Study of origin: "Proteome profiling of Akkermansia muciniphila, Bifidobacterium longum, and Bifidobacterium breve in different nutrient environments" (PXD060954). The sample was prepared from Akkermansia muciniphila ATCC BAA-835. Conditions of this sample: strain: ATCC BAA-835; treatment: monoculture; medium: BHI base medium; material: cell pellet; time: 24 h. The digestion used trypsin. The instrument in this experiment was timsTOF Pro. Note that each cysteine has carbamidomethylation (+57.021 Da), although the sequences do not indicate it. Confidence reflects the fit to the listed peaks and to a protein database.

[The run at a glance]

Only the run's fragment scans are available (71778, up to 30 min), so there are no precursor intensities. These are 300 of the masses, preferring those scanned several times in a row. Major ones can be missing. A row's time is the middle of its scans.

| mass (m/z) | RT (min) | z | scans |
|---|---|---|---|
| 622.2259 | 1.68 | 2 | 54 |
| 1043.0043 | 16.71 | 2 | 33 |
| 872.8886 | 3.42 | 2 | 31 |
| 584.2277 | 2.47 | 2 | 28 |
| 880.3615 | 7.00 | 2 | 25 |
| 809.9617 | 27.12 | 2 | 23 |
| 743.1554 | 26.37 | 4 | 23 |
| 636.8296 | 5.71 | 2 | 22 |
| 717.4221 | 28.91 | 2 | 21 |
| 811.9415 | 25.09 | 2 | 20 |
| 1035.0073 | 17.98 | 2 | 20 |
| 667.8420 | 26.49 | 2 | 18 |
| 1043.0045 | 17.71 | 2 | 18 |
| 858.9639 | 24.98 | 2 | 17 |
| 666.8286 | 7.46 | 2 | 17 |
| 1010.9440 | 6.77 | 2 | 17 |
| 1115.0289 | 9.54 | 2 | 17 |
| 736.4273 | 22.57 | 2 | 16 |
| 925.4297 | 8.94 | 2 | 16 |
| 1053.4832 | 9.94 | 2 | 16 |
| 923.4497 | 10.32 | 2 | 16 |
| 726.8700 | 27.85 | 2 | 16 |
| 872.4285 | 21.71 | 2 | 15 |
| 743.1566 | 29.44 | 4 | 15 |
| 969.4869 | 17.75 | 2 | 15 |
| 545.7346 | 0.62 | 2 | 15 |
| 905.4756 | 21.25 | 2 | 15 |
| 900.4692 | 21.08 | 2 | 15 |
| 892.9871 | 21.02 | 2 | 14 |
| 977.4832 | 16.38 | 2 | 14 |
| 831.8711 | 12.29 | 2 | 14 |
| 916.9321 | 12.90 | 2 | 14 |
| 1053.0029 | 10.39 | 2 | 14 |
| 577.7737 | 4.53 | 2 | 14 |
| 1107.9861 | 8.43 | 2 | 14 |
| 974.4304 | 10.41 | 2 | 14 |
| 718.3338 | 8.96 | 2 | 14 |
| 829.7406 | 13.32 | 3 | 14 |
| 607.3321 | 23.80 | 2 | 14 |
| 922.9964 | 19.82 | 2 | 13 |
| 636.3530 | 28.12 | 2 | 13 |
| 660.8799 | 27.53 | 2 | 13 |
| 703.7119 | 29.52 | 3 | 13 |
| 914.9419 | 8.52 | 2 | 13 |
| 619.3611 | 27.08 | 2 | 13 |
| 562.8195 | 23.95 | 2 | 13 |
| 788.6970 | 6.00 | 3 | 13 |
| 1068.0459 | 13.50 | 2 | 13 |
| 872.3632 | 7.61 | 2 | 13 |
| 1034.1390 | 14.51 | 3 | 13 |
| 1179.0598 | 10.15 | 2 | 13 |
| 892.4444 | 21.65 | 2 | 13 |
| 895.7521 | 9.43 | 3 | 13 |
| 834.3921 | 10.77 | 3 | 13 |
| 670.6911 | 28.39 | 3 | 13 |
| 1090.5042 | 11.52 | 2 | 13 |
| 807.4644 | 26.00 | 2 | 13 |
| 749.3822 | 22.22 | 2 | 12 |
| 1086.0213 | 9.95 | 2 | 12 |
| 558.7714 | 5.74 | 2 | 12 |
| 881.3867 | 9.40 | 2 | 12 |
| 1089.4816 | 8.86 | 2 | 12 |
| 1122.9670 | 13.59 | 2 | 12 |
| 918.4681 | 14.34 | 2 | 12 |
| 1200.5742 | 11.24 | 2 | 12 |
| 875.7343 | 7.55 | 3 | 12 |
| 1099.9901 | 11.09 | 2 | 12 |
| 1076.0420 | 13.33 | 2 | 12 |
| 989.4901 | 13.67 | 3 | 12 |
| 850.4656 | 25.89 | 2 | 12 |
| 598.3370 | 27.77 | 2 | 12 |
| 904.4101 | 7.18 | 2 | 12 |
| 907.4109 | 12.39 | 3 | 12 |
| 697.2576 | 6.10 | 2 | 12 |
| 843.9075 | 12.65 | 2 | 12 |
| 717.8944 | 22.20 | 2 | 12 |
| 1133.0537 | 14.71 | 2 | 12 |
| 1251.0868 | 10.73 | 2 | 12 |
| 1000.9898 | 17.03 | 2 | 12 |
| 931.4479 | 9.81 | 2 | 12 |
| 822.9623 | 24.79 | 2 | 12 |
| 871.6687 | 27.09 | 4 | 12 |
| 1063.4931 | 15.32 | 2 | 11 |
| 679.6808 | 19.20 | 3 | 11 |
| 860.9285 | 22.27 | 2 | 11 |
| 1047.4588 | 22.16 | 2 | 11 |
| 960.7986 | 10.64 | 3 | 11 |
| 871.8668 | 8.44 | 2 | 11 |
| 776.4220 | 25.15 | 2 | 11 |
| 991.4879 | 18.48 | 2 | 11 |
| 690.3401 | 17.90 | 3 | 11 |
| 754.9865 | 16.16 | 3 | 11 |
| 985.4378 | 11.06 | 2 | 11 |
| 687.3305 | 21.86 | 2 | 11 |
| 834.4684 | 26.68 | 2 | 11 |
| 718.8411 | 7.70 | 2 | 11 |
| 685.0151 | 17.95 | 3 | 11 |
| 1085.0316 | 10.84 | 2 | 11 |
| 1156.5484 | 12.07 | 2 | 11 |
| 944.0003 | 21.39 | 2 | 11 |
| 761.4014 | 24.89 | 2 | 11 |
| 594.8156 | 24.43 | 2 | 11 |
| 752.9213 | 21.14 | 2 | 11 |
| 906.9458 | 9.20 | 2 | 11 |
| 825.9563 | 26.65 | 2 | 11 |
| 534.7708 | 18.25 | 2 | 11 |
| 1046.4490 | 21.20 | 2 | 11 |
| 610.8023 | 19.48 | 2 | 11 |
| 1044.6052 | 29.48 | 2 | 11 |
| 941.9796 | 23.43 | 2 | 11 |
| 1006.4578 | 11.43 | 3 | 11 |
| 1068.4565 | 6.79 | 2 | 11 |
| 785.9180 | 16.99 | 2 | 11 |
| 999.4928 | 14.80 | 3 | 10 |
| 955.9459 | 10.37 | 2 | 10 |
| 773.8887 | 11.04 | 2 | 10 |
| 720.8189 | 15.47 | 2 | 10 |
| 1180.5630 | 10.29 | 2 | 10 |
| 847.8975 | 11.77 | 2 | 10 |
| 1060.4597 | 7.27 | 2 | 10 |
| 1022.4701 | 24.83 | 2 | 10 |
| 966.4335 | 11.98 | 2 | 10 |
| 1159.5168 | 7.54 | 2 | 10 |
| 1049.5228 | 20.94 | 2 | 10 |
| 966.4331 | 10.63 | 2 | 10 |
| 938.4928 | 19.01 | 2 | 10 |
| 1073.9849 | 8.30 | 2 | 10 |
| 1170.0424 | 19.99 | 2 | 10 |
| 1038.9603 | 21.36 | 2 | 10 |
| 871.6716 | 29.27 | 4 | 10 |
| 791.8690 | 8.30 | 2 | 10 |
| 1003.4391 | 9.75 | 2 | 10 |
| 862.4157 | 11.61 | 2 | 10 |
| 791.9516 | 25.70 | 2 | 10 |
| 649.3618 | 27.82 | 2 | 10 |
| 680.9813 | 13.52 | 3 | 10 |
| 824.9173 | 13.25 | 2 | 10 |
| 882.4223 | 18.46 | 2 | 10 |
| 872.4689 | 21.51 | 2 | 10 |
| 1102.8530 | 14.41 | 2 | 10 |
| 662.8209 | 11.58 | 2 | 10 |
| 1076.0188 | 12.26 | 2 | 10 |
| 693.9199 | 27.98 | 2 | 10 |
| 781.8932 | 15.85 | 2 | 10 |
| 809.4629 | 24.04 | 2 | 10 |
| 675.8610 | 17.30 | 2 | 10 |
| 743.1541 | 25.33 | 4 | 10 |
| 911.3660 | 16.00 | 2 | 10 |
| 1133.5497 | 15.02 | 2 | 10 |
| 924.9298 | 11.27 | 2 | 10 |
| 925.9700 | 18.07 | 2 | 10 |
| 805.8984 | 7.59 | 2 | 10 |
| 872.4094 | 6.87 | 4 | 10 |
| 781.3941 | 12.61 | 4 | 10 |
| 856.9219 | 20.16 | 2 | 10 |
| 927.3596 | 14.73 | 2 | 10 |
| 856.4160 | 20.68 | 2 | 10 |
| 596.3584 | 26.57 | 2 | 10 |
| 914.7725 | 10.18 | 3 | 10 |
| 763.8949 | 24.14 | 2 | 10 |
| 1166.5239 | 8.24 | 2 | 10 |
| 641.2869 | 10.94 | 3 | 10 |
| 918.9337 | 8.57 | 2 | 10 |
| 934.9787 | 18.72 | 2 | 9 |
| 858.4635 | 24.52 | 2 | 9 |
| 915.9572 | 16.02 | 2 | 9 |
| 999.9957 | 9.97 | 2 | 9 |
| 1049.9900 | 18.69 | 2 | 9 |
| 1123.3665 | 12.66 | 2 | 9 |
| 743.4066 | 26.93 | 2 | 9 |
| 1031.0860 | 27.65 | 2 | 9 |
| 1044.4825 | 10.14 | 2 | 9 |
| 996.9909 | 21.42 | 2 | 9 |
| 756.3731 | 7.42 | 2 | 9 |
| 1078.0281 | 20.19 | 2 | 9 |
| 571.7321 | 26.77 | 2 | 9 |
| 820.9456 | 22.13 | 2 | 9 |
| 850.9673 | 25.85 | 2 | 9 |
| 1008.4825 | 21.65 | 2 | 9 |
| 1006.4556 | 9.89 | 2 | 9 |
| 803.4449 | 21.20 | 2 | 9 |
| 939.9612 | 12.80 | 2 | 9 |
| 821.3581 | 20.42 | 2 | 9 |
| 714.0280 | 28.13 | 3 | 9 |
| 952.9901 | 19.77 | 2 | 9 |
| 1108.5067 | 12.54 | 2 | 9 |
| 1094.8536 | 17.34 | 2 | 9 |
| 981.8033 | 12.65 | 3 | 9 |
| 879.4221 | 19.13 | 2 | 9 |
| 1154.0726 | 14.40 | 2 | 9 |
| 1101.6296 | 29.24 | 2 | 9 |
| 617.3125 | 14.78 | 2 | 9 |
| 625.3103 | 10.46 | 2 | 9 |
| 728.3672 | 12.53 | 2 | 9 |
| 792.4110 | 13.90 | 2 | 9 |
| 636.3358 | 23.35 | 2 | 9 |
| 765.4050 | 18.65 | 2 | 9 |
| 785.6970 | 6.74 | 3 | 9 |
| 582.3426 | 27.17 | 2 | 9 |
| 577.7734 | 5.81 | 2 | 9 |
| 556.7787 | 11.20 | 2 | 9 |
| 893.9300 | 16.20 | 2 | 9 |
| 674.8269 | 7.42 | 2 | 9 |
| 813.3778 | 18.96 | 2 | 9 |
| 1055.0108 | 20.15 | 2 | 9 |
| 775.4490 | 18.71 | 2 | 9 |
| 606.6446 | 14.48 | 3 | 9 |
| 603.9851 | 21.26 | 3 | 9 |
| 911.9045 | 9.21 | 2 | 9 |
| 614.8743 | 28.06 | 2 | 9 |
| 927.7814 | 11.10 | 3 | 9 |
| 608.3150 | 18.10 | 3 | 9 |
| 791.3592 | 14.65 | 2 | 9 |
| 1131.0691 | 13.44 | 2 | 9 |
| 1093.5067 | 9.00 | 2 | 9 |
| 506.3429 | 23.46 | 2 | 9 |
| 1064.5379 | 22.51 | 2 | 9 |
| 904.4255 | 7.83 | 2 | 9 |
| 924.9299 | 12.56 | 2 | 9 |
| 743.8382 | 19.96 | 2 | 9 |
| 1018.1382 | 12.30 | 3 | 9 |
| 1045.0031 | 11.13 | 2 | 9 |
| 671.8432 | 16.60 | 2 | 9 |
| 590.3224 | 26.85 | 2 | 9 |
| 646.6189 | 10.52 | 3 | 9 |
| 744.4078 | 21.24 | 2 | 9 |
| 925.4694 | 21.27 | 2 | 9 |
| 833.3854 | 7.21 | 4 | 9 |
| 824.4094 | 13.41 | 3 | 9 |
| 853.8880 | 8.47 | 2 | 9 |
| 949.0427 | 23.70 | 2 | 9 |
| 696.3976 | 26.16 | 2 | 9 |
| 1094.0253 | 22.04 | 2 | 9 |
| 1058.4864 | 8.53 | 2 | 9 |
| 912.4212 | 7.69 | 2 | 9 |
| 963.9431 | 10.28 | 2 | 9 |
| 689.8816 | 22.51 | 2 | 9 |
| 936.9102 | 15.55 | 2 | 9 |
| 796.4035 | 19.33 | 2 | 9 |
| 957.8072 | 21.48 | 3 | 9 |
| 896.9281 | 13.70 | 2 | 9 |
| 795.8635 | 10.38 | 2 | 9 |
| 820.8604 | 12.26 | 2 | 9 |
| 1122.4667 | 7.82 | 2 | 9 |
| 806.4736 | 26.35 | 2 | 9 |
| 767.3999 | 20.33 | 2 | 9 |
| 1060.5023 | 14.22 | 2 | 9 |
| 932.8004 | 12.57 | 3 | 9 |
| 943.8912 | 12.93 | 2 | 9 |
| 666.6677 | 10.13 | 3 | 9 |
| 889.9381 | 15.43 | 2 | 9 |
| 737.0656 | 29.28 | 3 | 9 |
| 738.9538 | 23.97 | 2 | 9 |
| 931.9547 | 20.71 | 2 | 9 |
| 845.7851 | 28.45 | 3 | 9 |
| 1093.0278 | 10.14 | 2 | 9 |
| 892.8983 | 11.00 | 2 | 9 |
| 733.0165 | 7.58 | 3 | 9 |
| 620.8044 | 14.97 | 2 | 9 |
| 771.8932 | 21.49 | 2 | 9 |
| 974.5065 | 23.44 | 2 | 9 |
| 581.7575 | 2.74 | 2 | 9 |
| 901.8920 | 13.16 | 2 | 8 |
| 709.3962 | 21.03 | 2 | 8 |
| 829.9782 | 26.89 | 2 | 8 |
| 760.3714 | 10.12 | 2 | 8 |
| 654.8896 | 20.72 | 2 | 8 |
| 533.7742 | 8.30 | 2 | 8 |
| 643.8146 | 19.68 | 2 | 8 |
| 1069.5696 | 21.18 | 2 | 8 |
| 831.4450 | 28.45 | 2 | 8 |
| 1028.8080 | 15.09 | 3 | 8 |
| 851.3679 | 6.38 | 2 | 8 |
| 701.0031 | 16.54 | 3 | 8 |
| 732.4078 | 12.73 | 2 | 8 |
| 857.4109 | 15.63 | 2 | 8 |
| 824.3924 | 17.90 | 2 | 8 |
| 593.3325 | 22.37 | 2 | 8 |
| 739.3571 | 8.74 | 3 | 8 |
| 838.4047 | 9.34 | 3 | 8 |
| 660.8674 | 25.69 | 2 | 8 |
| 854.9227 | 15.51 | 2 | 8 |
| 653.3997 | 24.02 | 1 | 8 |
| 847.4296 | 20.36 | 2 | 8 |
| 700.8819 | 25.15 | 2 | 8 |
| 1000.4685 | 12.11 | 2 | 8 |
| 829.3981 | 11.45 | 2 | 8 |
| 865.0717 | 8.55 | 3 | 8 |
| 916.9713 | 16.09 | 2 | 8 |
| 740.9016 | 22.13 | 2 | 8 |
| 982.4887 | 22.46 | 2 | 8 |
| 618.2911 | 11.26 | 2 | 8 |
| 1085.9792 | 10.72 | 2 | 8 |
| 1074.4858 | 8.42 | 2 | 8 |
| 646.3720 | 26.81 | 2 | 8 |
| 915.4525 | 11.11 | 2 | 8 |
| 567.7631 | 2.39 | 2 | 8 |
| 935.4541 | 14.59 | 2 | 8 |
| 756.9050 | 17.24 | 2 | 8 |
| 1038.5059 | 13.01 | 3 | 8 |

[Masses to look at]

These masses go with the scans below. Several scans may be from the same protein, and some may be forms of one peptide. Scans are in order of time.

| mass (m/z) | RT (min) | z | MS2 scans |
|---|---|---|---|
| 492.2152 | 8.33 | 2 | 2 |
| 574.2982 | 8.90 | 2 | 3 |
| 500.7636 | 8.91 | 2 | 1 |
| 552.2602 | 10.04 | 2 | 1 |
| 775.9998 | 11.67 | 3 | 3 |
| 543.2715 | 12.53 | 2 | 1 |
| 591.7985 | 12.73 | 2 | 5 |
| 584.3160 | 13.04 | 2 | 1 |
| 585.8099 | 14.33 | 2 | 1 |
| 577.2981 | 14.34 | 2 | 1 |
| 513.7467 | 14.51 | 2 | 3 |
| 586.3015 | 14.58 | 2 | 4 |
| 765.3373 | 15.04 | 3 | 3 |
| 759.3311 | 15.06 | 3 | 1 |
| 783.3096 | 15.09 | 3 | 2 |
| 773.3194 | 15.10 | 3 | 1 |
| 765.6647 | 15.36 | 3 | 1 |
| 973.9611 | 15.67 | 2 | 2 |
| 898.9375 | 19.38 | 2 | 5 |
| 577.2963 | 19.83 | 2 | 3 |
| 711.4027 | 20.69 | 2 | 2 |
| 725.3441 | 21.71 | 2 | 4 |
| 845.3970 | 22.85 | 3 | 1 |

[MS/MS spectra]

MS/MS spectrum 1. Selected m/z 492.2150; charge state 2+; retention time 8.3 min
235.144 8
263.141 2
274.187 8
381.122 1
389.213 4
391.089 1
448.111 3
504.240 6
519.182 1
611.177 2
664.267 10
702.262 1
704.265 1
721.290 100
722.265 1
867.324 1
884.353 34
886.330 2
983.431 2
Best candidate: VYGCDDVR
Match probability: 99%
From: GGGtGRT protein (Amuc_1903, B2UNK1)
Fragment assignments:
y6 721.290
y7 884.353
y5 664.267
y2 274.187
a2 235.144
y4 504.240
y3 389.213
int. GCDD 448.111
b2 263.141
y7-NH3 867.324
int. CDD 391.089
y6-NH3 704.265
int. YGC 381.122

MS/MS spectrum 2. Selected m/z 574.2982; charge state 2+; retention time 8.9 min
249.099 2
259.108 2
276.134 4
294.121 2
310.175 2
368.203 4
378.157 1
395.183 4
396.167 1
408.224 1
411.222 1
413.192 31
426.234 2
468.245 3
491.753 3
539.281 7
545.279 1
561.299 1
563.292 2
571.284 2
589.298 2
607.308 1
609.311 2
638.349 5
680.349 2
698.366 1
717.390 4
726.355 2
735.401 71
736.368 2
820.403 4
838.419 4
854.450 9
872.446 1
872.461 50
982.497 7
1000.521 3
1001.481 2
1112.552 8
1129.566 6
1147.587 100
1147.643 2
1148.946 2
Best candidate: FQHPVAGTYK
Match probability: 99%
From: GGGtGRT protein (Amuc_1903, B2UNK1)
Fragment assignments:
p 1147.587
y7 735.401
y8 872.461
b3 413.192
y8-H2O 854.450
y5 539.281
y6 638.349
b2 276.134
y7++ 368.203
b3-H2O 395.183
b8 838.419
b8-H2O 820.403
y7-H2O 717.390
y9-H2O++ 491.753
y9 1000.521
y4 468.245
y2 310.175
b2-NH3 259.108
b6 680.349
int. PVAGTY 589.298
b5 609.311
int. PVAGT 426.234
b9 1001.481
b3-NH3 396.167
y3 411.222

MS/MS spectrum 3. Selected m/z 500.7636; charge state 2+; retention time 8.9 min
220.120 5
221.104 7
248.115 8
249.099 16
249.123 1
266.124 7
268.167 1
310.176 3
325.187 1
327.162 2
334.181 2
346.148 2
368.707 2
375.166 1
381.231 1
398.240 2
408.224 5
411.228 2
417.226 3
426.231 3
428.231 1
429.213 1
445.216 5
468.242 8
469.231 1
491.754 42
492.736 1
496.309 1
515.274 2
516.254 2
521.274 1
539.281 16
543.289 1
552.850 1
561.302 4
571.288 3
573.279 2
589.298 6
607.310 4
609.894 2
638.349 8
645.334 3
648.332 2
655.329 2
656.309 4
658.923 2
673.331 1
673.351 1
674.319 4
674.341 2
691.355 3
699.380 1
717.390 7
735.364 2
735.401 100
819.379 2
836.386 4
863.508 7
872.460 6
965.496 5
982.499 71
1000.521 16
Relative to scan 2, this peptide measures about 147.07 Da lighter. Recurring here: scan 2's y2, y4, y5, y6, y7 and y8. Moved by the same mass: scan 2's b3 to 266.124 (b2 here), b8 to 691.355 (b7 here).
Best candidate: QHPVAGTYK
Match probability: 99%
From: GGGtGRT protein (Amuc_1903, B2UNK1)
Fragment assignments:
y7 735.401
p-H2O++ 491.754
b2-NH3 249.099
y5 539.281
p 1000.521
y6 638.349
y4 468.242
b2-H2O 248.115
y7-H2O 717.390
b2 266.124
y8 872.460
int. PVAGTY 589.298
b4-NH3 445.216
b7-NH3 674.319
b7 691.355
y2 310.176
int. PVAGT 426.231
b6-NH3 573.279
b5-H2O 515.274
b3-NH3 346.148
b5-NH3 516.254
y5-H2O 521.274
int. PVA 268.167
int. PVAG 325.187

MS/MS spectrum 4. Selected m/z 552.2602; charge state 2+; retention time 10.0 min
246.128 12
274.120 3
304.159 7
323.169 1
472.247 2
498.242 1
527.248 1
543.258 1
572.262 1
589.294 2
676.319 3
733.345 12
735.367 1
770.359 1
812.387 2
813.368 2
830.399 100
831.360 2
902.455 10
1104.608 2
Best candidate: CIPGSVADER
Match probability: 99%
From: GGGtGRT protein (Amuc_1903, B2UNK1)
Fragment assignments:
y8 830.399
y7 733.345
a2 246.128
y2 304.159
y6 676.319
b2 274.120
y9++ 472.247
y5 589.294
y8-H2O 812.387
y8-NH3 813.368
p-H2O++ 543.258
int. PGSVAD 527.248
y5-NH3 572.262

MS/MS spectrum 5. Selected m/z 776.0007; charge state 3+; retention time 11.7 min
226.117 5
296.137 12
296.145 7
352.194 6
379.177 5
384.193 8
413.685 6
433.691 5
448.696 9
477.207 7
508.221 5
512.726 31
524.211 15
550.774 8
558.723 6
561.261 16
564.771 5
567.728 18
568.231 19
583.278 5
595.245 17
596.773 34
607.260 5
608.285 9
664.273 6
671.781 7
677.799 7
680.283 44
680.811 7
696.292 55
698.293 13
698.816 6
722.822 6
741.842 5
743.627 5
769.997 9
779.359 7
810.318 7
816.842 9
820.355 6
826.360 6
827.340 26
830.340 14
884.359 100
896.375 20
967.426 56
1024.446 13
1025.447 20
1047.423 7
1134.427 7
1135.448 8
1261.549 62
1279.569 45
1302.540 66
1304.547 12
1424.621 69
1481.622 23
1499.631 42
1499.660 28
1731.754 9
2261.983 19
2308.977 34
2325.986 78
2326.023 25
Best candidate: TLHPDNM(+15.99)AAGPASYGMTDTM(+15.99)GR
Match probability: 99%
From: GGGtGRT protein (Amuc_1903, B2UNK1)
Fragment assignments:
y8 884.359
p 2325.986
b14-H2O 1424.621
y12 1302.540
b13-H2O 1261.549
b9 967.426
y6 696.292
b13 1279.569
y13++ 680.283
b12++ 596.773
b10++ 512.726
b15 1499.660
y7 827.340
b15-H2O 1481.622
y10++ 13C 568.231
y10++ 567.728
y5 595.245
b11++ 561.261
y9++ 524.211
b10 1024.446
b17 1731.754
b8++ 448.696
p-H2O+++ 769.997
y9 1047.423
y7-NH3 810.318
y13-NH3++ 671.781
y10-H2O++ 558.723
b3 352.194
y8-CH4SO 820.355
int. AGP 226.117
y3 379.177

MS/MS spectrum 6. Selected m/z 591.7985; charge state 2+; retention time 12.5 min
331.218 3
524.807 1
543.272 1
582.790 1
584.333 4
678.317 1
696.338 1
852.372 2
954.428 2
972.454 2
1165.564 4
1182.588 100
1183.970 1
Best candidate: PLFESYDRR
Match probability: 90%
From: GGGtGRT protein (Amuc_1903, B2UNK1)
Fragment assignments:
p 1182.588
y2 331.218
y7 972.454
b7 852.372
y7-H2O 954.428
y5 696.338
p-H2O++ 582.790
y8++ 543.272

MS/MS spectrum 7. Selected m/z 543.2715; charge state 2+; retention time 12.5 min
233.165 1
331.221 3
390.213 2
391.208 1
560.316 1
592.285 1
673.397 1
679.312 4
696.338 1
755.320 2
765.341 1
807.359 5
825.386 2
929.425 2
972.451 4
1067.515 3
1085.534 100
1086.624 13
Against scan 6, the neutral mass is about 97.05 Da lighter. The peaks in common include that scan's y2, y5 and y7. Shifted by that mass: scan 6's b7 to 755.320 (b6 here).
Best candidate: LFESYDRR
Match probability: 99%
From: GGGtGRT protein (Amuc_1903, B2UNK1)
Fragment assignments:
p 1085.534
y6-H2O 807.359
y7 972.451
y5-NH3 679.312
y2 331.221
b6 755.320
y6 825.386
y4-NH3 592.285
y5 696.338
a2 233.165

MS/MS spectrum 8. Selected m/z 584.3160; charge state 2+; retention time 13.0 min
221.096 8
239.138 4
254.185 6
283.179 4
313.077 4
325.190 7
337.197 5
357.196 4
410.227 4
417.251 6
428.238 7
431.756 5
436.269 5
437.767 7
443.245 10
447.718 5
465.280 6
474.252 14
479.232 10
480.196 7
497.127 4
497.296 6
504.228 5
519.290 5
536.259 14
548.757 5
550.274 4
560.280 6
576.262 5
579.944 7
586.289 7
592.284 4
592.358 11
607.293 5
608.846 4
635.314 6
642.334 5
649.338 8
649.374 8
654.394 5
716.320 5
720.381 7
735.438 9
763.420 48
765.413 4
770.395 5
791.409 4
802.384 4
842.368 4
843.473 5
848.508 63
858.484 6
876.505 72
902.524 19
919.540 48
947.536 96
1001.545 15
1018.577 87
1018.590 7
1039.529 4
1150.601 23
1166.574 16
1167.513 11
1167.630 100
Best candidate: KVGLGHGNLAAM
Match probability: 99%
From: GGGtGRT protein (Amuc_1903, B2UNK1)
Fragment assignments:
p 1167.630
b10 947.536
b11 1018.577
b9 876.505
a9 848.508
b8 763.420
a10 919.540
b11-NH3 1001.545
b6 592.358
y2 221.096
b7 649.374
b7++ 325.190
b9-H2O 858.484
y11 1039.529

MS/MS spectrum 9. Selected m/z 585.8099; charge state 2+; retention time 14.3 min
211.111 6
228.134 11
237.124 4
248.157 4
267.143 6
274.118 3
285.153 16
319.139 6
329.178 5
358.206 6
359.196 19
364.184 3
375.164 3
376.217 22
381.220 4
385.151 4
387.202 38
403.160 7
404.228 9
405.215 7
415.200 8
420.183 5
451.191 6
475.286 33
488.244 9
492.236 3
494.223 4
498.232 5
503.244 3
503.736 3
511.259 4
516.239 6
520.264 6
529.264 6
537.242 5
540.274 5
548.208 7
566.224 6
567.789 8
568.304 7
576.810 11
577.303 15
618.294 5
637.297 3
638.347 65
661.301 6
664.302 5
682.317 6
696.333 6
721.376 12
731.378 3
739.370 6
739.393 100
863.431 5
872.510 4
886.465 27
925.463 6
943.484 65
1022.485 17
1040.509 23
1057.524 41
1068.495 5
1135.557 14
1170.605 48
Best candidate: INGFTYVQTK
Match probability: 99%
From: GGGtGRT protein (Amuc_1903, B2UNK1)
Fragment assignments:
y6 739.393
y5 638.347
y8 943.484
p 1170.605
y9 1057.524
y4 475.286
y7 886.465
y9-NH3 1040.509
y3 376.217
y3-NH3 359.196
b3 285.153
p-NH3++ 577.303
y6-H2O 721.376
b2 228.134
p-H2O++ 576.810
b4-NH3 415.200
y3-H2O 358.206
b5-NH3 516.239
y8-H2O 925.463
int. NGF 319.139
y9++ 529.264
b6 696.333
b3-H2O 267.143
y9-H2O++ 520.264
int. NGFT 420.183
int. VQT 329.178
y2 248.157
int. TYV 364.184

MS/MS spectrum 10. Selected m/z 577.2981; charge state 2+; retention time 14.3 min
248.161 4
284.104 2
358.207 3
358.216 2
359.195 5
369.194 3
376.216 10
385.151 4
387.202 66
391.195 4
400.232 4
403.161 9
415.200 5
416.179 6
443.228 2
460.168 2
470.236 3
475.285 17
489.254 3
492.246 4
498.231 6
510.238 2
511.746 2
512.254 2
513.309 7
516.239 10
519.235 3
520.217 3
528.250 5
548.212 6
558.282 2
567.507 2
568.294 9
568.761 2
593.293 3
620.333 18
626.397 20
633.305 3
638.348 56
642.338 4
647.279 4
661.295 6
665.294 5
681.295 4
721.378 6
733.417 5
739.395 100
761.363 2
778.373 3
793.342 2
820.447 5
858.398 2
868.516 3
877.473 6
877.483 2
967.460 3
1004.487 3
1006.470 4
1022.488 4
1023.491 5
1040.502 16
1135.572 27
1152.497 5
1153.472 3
Against scan 9, this peptide measures about 17.02 Da lighter. Shared peaks include that scan's y2, y3, y4, y5 and y6. Shifted by that mass: scan 9's y9 to 1040.502.
Best candidate: IN(-17.03)GFTYVQTK
Match probability: 70%
Next best: another sequence or form (30%)
From: GGGtGRT protein (Amuc_1903, B2UNK1), if the peptide is right
Fragment assignments:
y6 739.395
a4 387.202
y5 638.348
y5-H2O 620.333
y4 475.285
y9 1040.502
b5 516.239
y3 376.216
int. N(-17.03)GFT 403.161
p-H2O++ 568.294
y6-H2O 721.378
b5-H2O 498.231
b6-H2O 661.295
b4 415.200
y3-NH3 359.195
int. TYVQ 492.246
y2 248.161
int. YVQ 391.195
y9-H2O 1022.488
b7 778.373
y3-H2O 358.207
y9-H2O++ 511.746

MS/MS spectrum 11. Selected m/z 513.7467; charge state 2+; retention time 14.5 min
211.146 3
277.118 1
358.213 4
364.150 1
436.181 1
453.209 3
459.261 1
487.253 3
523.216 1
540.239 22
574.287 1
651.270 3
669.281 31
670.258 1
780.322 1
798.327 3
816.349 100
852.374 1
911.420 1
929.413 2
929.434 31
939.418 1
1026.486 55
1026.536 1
Against scan 6, this peptide measures about 156.10 Da lighter. Shared peaks include scan 6's b7. Shifted by that mass: scan 6's y5 to 540.239 (y4 here), y7 to 816.349 (y6 here).
Best candidate: PLFESYDR
Match probability: 99%
From: GGGtGRT protein (Amuc_1903, B2UNK1)
Fragment assignments:
y6 816.349
p 1026.486
y7 929.434
y5 669.281
y4 540.239
b3 358.213
b4 487.253
y5-H2O 651.270
b2 211.146
y3 453.209
b7 852.374
y7-H2O 911.420
int. FE 277.118
y3-NH3 436.181
a4 459.261
b5 574.287
int. FES 364.150
y4-NH3 523.216

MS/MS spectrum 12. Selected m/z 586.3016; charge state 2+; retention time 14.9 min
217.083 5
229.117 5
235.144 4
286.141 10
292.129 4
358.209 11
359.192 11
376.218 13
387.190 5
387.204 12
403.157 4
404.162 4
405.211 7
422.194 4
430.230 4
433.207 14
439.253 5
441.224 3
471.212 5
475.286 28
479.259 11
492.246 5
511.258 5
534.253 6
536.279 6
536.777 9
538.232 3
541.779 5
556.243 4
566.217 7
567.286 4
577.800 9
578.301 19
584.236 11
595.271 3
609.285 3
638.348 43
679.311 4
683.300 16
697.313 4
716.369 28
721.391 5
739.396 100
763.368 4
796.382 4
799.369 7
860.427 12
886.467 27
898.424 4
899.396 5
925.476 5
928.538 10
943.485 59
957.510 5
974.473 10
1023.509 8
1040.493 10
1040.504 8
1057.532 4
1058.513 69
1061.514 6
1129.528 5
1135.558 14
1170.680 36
Compared with scan 9, the neutral mass is about 0.98 Da heavier. Shared peaks include scan 9's y3, y4, y5, y6, y7 and y8. Moved by the same mass: that scan's b2 to 229.117, b3 to 286.141, b6 to 697.313, y9 to 1058.513.
Best candidate: IN(+0.98)GFTYVQTK
Match probability: 98%
From: GGGtGRT protein (Amuc_1903, B2UNK1)
Fragment assignments:
y6 739.396
y9 1058.513
y8 943.485
y5 638.348
y4 475.286
y7 886.467
b4 433.207
y3 376.218
y3-H2O 358.209
y3-NH3 359.192
b3 286.141
y9-H2O 1040.504
a4 405.211
b5 534.253
y8-H2O 925.476
b2 229.117
int. TYVQ 492.246
y6-H2O 721.391
b6 697.313
b6-H2O 679.311
b7 796.382

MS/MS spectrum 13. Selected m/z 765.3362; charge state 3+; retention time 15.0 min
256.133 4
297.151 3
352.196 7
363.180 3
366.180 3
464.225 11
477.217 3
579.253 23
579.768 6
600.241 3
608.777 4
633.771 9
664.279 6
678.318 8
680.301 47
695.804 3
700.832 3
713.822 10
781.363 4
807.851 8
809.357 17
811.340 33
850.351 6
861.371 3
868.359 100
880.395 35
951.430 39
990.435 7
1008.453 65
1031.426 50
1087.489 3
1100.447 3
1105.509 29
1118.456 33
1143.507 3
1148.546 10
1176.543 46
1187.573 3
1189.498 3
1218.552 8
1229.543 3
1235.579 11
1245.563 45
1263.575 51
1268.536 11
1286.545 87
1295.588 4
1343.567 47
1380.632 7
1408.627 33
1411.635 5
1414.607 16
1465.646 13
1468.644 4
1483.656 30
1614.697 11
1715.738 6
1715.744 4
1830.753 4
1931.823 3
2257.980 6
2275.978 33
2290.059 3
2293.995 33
Best candidate: TLHPDNMAAGPASYGMTDTMGR
Match probability: 99%
From: GGGtGRT protein (Amuc_1903, B2UNK1)
Fragment assignments:
y8 868.359
y12 1286.545
b10 1008.453
b13 1263.575
y9 1031.426
y6 680.301
y13 1343.567
b12 1176.543
b13-H2O 1245.563
b9 951.430
b8 880.395
y10 1118.456
b14-H2O 1408.627
y7 811.340
p 2293.995
b15 1483.656
b11 1105.509
y5 579.253
b7 809.357
y14 1414.607
b15-H2O 1465.646
a13 1235.579
y12-H2O 1268.536
y4 464.225
b16 1614.697
b14++ 713.822
a12 1148.546
b16++ 807.851
b6 678.318
b10-H2O 990.435
b3 352.196
b12-H2O++ 579.768
y8-H2O 850.351
b17 1715.744
a7 781.363
y11 1189.498
b11-H2O 1087.489
y3 363.180
y10-H2O 1100.447
int. PDNMAA 600.241
b19 1931.823

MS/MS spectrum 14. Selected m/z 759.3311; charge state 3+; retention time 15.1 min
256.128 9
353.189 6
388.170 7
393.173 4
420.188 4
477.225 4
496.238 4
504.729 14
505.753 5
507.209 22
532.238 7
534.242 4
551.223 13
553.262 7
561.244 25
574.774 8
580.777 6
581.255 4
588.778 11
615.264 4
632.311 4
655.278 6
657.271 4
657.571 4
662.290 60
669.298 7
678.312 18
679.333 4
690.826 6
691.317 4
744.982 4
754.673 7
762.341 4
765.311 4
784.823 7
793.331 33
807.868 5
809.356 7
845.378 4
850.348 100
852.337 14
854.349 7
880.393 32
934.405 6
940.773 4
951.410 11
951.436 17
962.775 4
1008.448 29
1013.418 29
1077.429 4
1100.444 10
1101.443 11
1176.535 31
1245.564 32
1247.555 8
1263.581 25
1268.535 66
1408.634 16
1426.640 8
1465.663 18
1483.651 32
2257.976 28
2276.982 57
Against scan 13, this peptide measures about 18.02 Da lighter. Recurring here: scan 13's b7, b8, b9, b10, b12, b13, b15 and b16++. Moved by the same mass: that scan's y5 to 561.244, y6 to 662.290, y7 to 793.331, y8 to 850.348, y9 to 1013.418.
Best candidate: TLHPDNMAAGPASYGMTDT(-18.01)MGR
Match probability: 55%
Next best: TLHPDNMAAGPASYGMTD(-18.01)TMGR (30%); another sequence or form (15%)
The fragments leave the site open.
From: GGGtGRT protein (Amuc_1903, B2UNK1)
Fragment assignments for the leading candidate:
y8 850.348
y12 1268.535
y6 662.290
y7 793.331
b15 1483.651
b8 880.393
b13-H2O 1245.564
b12 1176.535
y9 1013.418
b10 1008.448
b13 1263.581
y5 561.244
y9++ 507.209
b15-H2O 1465.663
b6 678.312
b9 951.436
b14-H2O 1408.634
b10++ 504.729
y10 13C 1101.443
b12++ 588.778
y10 1100.444
int. PAS 256.128
b14 1426.640
b7 809.356
b11++ 553.262
y7-H2O++ 388.170
b9-NH3 934.405
b16++ 807.868

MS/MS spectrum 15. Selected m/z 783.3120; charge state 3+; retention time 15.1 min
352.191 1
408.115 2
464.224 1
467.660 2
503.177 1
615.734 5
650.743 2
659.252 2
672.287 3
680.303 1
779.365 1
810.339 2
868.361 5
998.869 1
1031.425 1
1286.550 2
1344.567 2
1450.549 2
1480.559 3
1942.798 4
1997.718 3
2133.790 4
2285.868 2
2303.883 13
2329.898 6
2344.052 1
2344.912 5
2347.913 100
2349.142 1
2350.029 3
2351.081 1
Best candidate: TLHPDNM(+15.99)AAGPASYGMTDTMGR + a calcium ion in place of two protons (+37.947 Da) (site open)
Match probability: 40%
Next best: another sequence or form (60%)
From: GGGtGRT protein (Amuc_1903, B2UNK1), if the peptide is right
Fragment assignments:
p 2347.913
y8 868.361
b12++ 615.734
y20 2133.790
y13++ 672.287
b14 1480.559
y12 1286.550
b13++ 659.252
b13-NH3++ 650.743
y6 680.303
y9 1031.425
b3 352.191
y4 464.224
y19++ 998.869

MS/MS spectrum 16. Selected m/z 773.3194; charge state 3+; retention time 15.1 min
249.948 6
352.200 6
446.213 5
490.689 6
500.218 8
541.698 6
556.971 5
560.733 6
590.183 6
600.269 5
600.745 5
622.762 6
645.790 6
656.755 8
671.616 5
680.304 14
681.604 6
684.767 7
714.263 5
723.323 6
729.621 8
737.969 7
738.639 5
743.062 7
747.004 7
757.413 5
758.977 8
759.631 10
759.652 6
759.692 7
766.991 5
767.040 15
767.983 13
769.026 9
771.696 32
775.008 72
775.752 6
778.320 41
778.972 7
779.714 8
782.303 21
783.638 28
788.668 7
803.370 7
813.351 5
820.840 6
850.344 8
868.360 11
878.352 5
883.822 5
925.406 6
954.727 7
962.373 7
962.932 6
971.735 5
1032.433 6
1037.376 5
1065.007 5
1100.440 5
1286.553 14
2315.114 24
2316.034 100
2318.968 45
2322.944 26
Best candidate: TLHPDNMAAGPASYGMTDTMGR plus an aluminium ion in place of three protons (+23.958 Da), site not determined
Match probability: 40%
Next best: another sequence or form (60%)
From: GGGtGRT protein (Amuc_1903, B2UNK1), if the peptide is right
Fragment assignments:
y6 680.304
y12 1286.553
y8 868.360
y8-H2O 850.344
b3 352.200
b10 1032.433
y4-H2O 446.213
b12++ 600.745
y10-H2O 1100.440

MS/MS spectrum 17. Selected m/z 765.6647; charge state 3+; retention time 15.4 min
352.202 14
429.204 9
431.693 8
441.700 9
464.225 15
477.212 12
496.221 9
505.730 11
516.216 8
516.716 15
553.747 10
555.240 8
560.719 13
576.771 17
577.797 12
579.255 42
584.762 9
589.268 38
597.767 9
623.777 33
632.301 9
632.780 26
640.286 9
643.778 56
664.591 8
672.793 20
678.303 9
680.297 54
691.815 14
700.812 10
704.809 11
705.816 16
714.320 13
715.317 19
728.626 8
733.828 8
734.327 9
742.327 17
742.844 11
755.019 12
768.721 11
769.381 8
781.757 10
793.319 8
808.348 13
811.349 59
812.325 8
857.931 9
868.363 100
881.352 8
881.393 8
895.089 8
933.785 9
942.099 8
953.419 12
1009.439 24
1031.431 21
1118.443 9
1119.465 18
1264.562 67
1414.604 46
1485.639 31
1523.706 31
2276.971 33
Relative to scan 13, the neutral mass is about 0.99 Da heavier. The peaks in common include scan 13's y4, y5, y6, y7, y8, y9, y10 and y14. Moved by the same mass, divided by the ion's charge: that scan's b8 to 881.393, b10 to 1009.439, b13 to 1264.562, b14++ to 714.320, b16++ to 808.348.
Best candidate: TLHPDN(+0.98)MAAGPASYGMTDTMGR
Match probability: 90%
From: GGGtGRT protein (Amuc_1903, B2UNK1)
Fragment assignments:
y8 868.363
b13 1264.562
y7 811.349
y12++ 643.778
y6 680.297
y14 1414.604
y5 579.255
b12++ 589.268
b13-H2O++ 623.777
y15 1485.639
b13++ 632.780
b10 1009.439
y9 1031.431
b14-NH3++ 705.816
y4 464.225
b3 352.202
b14++ 714.320
b16++ 808.348
b11++ 553.747
b10-H2O++ 496.221
y10 1118.443
b15-NH3++ 734.327
y9++ 516.216
b8 881.393
b15-H2O++ 733.828
b7-NH3 793.319

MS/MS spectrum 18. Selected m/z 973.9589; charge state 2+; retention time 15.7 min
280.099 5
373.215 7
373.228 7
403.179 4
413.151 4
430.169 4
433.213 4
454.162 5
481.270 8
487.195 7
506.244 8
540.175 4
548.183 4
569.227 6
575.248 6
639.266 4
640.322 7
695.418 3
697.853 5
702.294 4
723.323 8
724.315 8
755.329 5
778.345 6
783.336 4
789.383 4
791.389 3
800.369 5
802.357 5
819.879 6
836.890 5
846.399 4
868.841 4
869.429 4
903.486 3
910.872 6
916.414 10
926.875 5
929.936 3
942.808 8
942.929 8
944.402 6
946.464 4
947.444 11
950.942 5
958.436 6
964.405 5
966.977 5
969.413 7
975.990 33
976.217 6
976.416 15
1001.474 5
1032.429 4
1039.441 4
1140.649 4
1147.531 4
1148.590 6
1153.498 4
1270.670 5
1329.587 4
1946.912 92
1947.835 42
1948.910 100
Best candidate: WNEGVDVSITGNSTNPTR
Match probability: 70%
Next best: another sequence or form (30%)
From: GGGtGRT protein (Amuc_1903, B2UNK1), if the peptide is right
Fragment assignments:
p 1946.912
y9 947.444
y3 373.215
b4 487.195
b5-NH3 569.227
b7 800.369
y7 789.383
b3-NH3 413.151
b3 430.169
b7-NH3 783.336
y8 846.399

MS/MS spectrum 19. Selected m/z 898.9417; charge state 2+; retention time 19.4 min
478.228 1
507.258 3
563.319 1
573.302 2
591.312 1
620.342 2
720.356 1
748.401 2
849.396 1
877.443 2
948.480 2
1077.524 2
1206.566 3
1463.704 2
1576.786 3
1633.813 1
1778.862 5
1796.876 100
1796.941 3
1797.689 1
Best candidate: YGIGSIEEAEQLCLSK
Match probability: 99%
From: GGGtGRT protein (Amuc_1903, B2UNK1)
Fragment assignments:
p 1796.876
y10 1206.566
y4 507.258
y14 1576.786
y8 948.480
y7 877.443
y9 1077.524
y6 748.401
y5 620.342
b6-H2O 573.302
y13 1463.704
b7 720.356
a6 563.319
b8 849.396
b6 591.312
y15 1633.813
b5 478.228

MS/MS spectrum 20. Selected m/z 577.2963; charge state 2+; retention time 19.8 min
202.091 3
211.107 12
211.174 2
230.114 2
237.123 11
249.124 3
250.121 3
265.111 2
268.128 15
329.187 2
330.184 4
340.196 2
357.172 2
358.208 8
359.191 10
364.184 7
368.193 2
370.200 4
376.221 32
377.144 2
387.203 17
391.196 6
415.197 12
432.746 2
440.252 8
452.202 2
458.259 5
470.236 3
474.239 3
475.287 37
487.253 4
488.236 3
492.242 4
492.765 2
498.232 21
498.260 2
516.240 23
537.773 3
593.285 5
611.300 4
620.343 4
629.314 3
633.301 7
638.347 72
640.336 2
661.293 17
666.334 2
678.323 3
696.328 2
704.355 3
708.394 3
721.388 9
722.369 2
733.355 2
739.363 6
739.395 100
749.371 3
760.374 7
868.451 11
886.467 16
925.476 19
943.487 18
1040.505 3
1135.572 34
Relative to scan 9, this peptide measures about 17.03 Da lighter. Shared peaks include that scan's y3, y4, y5, y6, y7 and y8. Moved by the same mass: scan 9's b2 to 211.107, b3 to 268.128, y9 to 1040.505.
Best candidate: IN(-17.03)GFTYVQTK
Match probability: 75%
Next best: another sequence or form (25%)
From: GGGtGRT protein (Amuc_1903, B2UNK1), if the peptide is right
Fragment assignments:
y6 739.395
y5 638.347
y4 475.287
y3 376.221
b5 516.240
b5-H2O 498.232
y8-H2O 925.476
y8 943.487
b6-H2O 661.293
a4 387.203
y7 886.467
b3 268.128
b4 415.197
b2 211.107
y7-H2O 868.451
y3-NH3 359.191
y6-H2O 721.388
y3-H2O 358.208
int. TYV 364.184
b7-H2O 760.374
int. YVQ 391.196
y4-NH3 458.259
y6++ 370.200
y5-H2O 620.343
int. TYVQ 492.242
y9 1040.505
int. FT 249.124
b3-H2O 250.121
y6-NH3 722.369
int. QT 230.114

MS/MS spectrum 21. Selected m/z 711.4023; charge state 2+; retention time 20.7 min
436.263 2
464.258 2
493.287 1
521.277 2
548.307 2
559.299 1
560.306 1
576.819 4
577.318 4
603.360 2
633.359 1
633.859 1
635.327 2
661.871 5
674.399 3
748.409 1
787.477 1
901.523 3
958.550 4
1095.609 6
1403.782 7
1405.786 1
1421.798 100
Best candidate: VGLGHGNLAAMLLR
Match probability: 99%
From: GGGtGRT protein (Amuc_1903, B2UNK1)
Fragment assignments:
p 1421.798
y10 1095.609
y13++ 661.871
y9 958.550
y11++ 13C 577.318
y11++ 576.819
y8 901.523
y6 674.399
y10++ 548.307
b6 521.277
b7 635.327
y5 603.360
b5 464.258
a5 436.263
a6 493.287
y12++ 13C 633.859
b12-NH3++ 559.299
y7 787.477
b8 748.409
y12++ 633.359

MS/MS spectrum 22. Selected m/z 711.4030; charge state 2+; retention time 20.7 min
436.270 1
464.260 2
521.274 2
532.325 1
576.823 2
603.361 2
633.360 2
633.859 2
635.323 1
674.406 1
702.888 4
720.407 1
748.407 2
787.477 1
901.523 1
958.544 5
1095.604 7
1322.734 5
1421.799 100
The same precursor as scan 21 and at about the same time. Shared peaks include scan 21's y5, y6, y7, y8, y9, y10, y11++ and y12++.
Best candidate: VGLGHGNLAAMLLR
Match probability: 99%
From: GGGtGRT protein (Amuc_1903, B2UNK1)
Fragment assignments:
p 1421.799
y10 1095.604
y9 958.544
y13 1322.734
p-NH3++ 702.888
b6 521.274
y12++ 13C 633.859
y11++ 576.823
y12++ 633.360
b8 748.407
y5 603.361
b5 464.260
y8 901.523
y6 674.406
b7 635.323
y4 532.325
y7 787.477
a8 720.407

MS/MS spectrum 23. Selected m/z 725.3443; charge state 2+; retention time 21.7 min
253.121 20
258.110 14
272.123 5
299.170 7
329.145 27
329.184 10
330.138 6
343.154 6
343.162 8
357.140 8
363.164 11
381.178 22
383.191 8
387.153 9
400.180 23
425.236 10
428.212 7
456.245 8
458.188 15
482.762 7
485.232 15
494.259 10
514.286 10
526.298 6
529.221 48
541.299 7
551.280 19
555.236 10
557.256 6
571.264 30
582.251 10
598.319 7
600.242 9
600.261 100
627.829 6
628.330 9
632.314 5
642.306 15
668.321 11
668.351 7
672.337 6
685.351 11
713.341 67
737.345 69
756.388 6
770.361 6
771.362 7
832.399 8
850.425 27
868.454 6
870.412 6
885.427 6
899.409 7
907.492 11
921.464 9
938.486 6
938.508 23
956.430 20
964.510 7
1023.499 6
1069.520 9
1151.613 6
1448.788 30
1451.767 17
Best candidate: AADAAEAIGEGLQSF
Match probability: 99%
From: GGGtGRT protein (Amuc_1903, B2UNK1)
Fragment assignments:
b7 600.261
y7 737.345
b8 713.341
b6 529.221
y8 850.425
b4 329.145
b5 400.180
y3 381.178
b11 956.430
y2 253.121
y5 551.280
b3 258.110
y3-H2O 363.164
a8 685.351
y4 494.259
b7-H2O 582.251
b12 1069.520
y9 921.464
int. AAEA 343.162
int. EGLQ 428.212
b10 899.409
int. GLQ 299.170
b9 770.361
int. AAE 272.123

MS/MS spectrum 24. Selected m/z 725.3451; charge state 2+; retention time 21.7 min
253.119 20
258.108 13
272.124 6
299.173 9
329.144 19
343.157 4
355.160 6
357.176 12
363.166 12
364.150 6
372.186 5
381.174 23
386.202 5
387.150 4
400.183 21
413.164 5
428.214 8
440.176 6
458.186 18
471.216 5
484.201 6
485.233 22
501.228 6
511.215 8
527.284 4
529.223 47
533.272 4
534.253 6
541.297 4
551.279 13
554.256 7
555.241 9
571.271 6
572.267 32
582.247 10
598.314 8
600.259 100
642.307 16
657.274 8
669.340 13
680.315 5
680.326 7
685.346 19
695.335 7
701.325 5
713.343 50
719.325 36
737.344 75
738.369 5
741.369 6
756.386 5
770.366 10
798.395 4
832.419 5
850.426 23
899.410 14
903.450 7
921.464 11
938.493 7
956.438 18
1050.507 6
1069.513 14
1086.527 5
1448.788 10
Same precursor as scan 23 and at about the same time. Recurring here: that scan's b11, b12, y2, y3, y5, y7, y8 and y9.
Best candidate: AADAAEAIGEGLQSF
Match probability: 99%
From: GGGtGRT protein (Amuc_1903, B2UNK1)
Fragment assignments:
b7 600.259
y7 737.344
b8 713.343
b6 529.223
y7-H2O 719.325
a7 572.267
y8 850.426
y3 381.174
b5 400.183
y2 253.119
b4 329.144
a8 685.346
b11 956.438
b12 1069.513
b10 899.410
b3 258.108
y5 551.279
y3-H2O 363.166
int. IGEG 357.176
y9 921.464
b7-H2O 582.247
b9 770.366
int. GLQ 299.173
b6-H2O 511.215
int. EGLQ 428.214
y6 680.326
b8-H2O 695.335
y9-H2O 903.450
a6 501.228
y10 1050.507
int. AAE 272.124
y5-NH3 534.253
y3-NH3 364.150
y8-H2O 832.419
int. GLQS 386.202
a5 372.186
y5-H2O 533.272
int. AAEA 343.157
int. DAAE 387.150

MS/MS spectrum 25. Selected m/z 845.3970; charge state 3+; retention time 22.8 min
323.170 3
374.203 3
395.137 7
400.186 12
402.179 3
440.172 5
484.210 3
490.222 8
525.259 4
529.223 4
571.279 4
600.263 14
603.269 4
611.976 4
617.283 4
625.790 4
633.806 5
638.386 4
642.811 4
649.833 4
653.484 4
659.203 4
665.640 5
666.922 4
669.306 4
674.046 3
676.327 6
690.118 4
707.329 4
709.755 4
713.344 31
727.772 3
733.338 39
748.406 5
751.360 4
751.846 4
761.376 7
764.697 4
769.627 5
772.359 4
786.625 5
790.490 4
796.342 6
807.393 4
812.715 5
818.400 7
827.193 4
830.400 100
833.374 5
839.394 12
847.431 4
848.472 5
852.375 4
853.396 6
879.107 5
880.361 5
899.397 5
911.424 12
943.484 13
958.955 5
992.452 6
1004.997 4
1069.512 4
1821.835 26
Relative to scan 24, the neutral mass is about 1084.49 Da heavier. The peaks in common include scan 24's b5, b6, b7, b8, b10 and b12. Shifted by that mass: that scan's y7 to 1821.835 (y17 here).
Best candidate: AADAAEAIGEGLQSFCIPGSVADER
Match probability: 99%
From: GGGtGRT protein (Amuc_1903, B2UNK1)
Fragment assignments:
y8 830.400
y7 733.338
b8 713.344
y17 1821.835
b7 600.263
y9 943.484
b5 400.186
y17++ 911.424
p-H2O+++ 839.394
y4 490.222
int. SFC 395.137
y15++ 818.400
y6 676.327
y18-H2O++ 958.955
b10 899.397
b6 529.223
b12 1069.512
y11++ 625.790
y5-H2O 571.279
y12++ 669.306
y11-NH3++ 617.283

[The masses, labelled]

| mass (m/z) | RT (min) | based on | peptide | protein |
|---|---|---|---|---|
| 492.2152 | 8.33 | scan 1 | VYGCDDVR | GGGtGRT protein (B2UNK1) |
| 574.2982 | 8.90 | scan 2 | FQHPVAGTYK | GGGtGRT protein (B2UNK1) |
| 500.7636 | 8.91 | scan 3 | QHPVAGTYK | GGGtGRT protein (B2UNK1) |
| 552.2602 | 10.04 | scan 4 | CIPGSVADER | GGGtGRT protein (B2UNK1) |
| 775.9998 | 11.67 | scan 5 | TLHPDNM(+15.99)AAGPASYGMTDTM(+15.99)GR | GGGtGRT protein (B2UNK1) |
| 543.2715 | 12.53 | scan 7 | LFESYDRR | GGGtGRT protein (B2UNK1) |
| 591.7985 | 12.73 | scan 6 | PLFESYDRR | GGGtGRT protein (B2UNK1) |
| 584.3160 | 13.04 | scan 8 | KVGLGHGNLAAM | GGGtGRT protein (B2UNK1) |
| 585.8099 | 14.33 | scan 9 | INGFTYVQTK | GGGtGRT protein (B2UNK1) |
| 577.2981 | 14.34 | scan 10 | IN(-17.03)GFTYVQTK (uncertain) | GGGtGRT protein (B2UNK1), if the peptide is right |
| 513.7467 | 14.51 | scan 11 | PLFESYDR | GGGtGRT protein (B2UNK1) |
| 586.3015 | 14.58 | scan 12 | IN(+0.98)GFTYVQTK | GGGtGRT protein (B2UNK1) |
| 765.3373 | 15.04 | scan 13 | TLHPDNMAAGPASYGMTDTMGR | GGGtGRT protein (B2UNK1) |
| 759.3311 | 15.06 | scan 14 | TLHPDNMAAGPASYGMTDT(-18.01)MGR (site uncertain) | GGGtGRT protein (B2UNK1) |
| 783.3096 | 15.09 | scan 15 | TLHPDNM(+15.99)AAGPASYGMTDTMGR and a calcium ion in place of two protons (+37.947 Da), position not fixed by the fragments (only a guess) | GGGtGRT protein (B2UNK1), if the peptide is right |
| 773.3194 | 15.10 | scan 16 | TLHPDNMAAGPASYGMTDTMGR plus an aluminium ion in place of three protons (+23.958 Da), site not determined (only a guess) | GGGtGRT protein (B2UNK1), if the peptide is right |
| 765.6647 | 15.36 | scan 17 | TLHPDN(+0.98)MAAGPASYGMTDTMGR | GGGtGRT protein (B2UNK1) |
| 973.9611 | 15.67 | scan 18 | WNEGVDVSITGNSTNPTR (uncertain) | GGGtGRT protein (B2UNK1), if the peptide is right |
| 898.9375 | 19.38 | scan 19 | YGIGSIEEAEQLCLSK | GGGtGRT protein (B2UNK1) |
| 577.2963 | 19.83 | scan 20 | IN(-17.03)GFTYVQTK (uncertain) | GGGtGRT protein (B2UNK1), if the peptide is right |
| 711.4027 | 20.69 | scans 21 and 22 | VGLGHGNLAAMLLR | GGGtGRT protein (B2UNK1) |
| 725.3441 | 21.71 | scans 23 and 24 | AADAAEAIGEGLQSF | GGGtGRT protein (B2UNK1) |
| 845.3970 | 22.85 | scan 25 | AADAAEAIGEGLQSFCIPGSVADER | GGGtGRT protein (B2UNK1) |

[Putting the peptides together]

- Scans 1, 2, 3, 4, 5, 6, 7, 8, 9, 11, 12, 13, 14, 17, 19, 21, 22, 23, 24 and 25: 14 peptides of GGGtGRT protein (Amuc_1903, B2UNK1). These scans cover residues 2-10, 21-36, 74-113, 167-176, 202-209, 234-243 and 265-286 of its 335 residues. Scans 10, 15, 16, 18 and 20 may belong here too.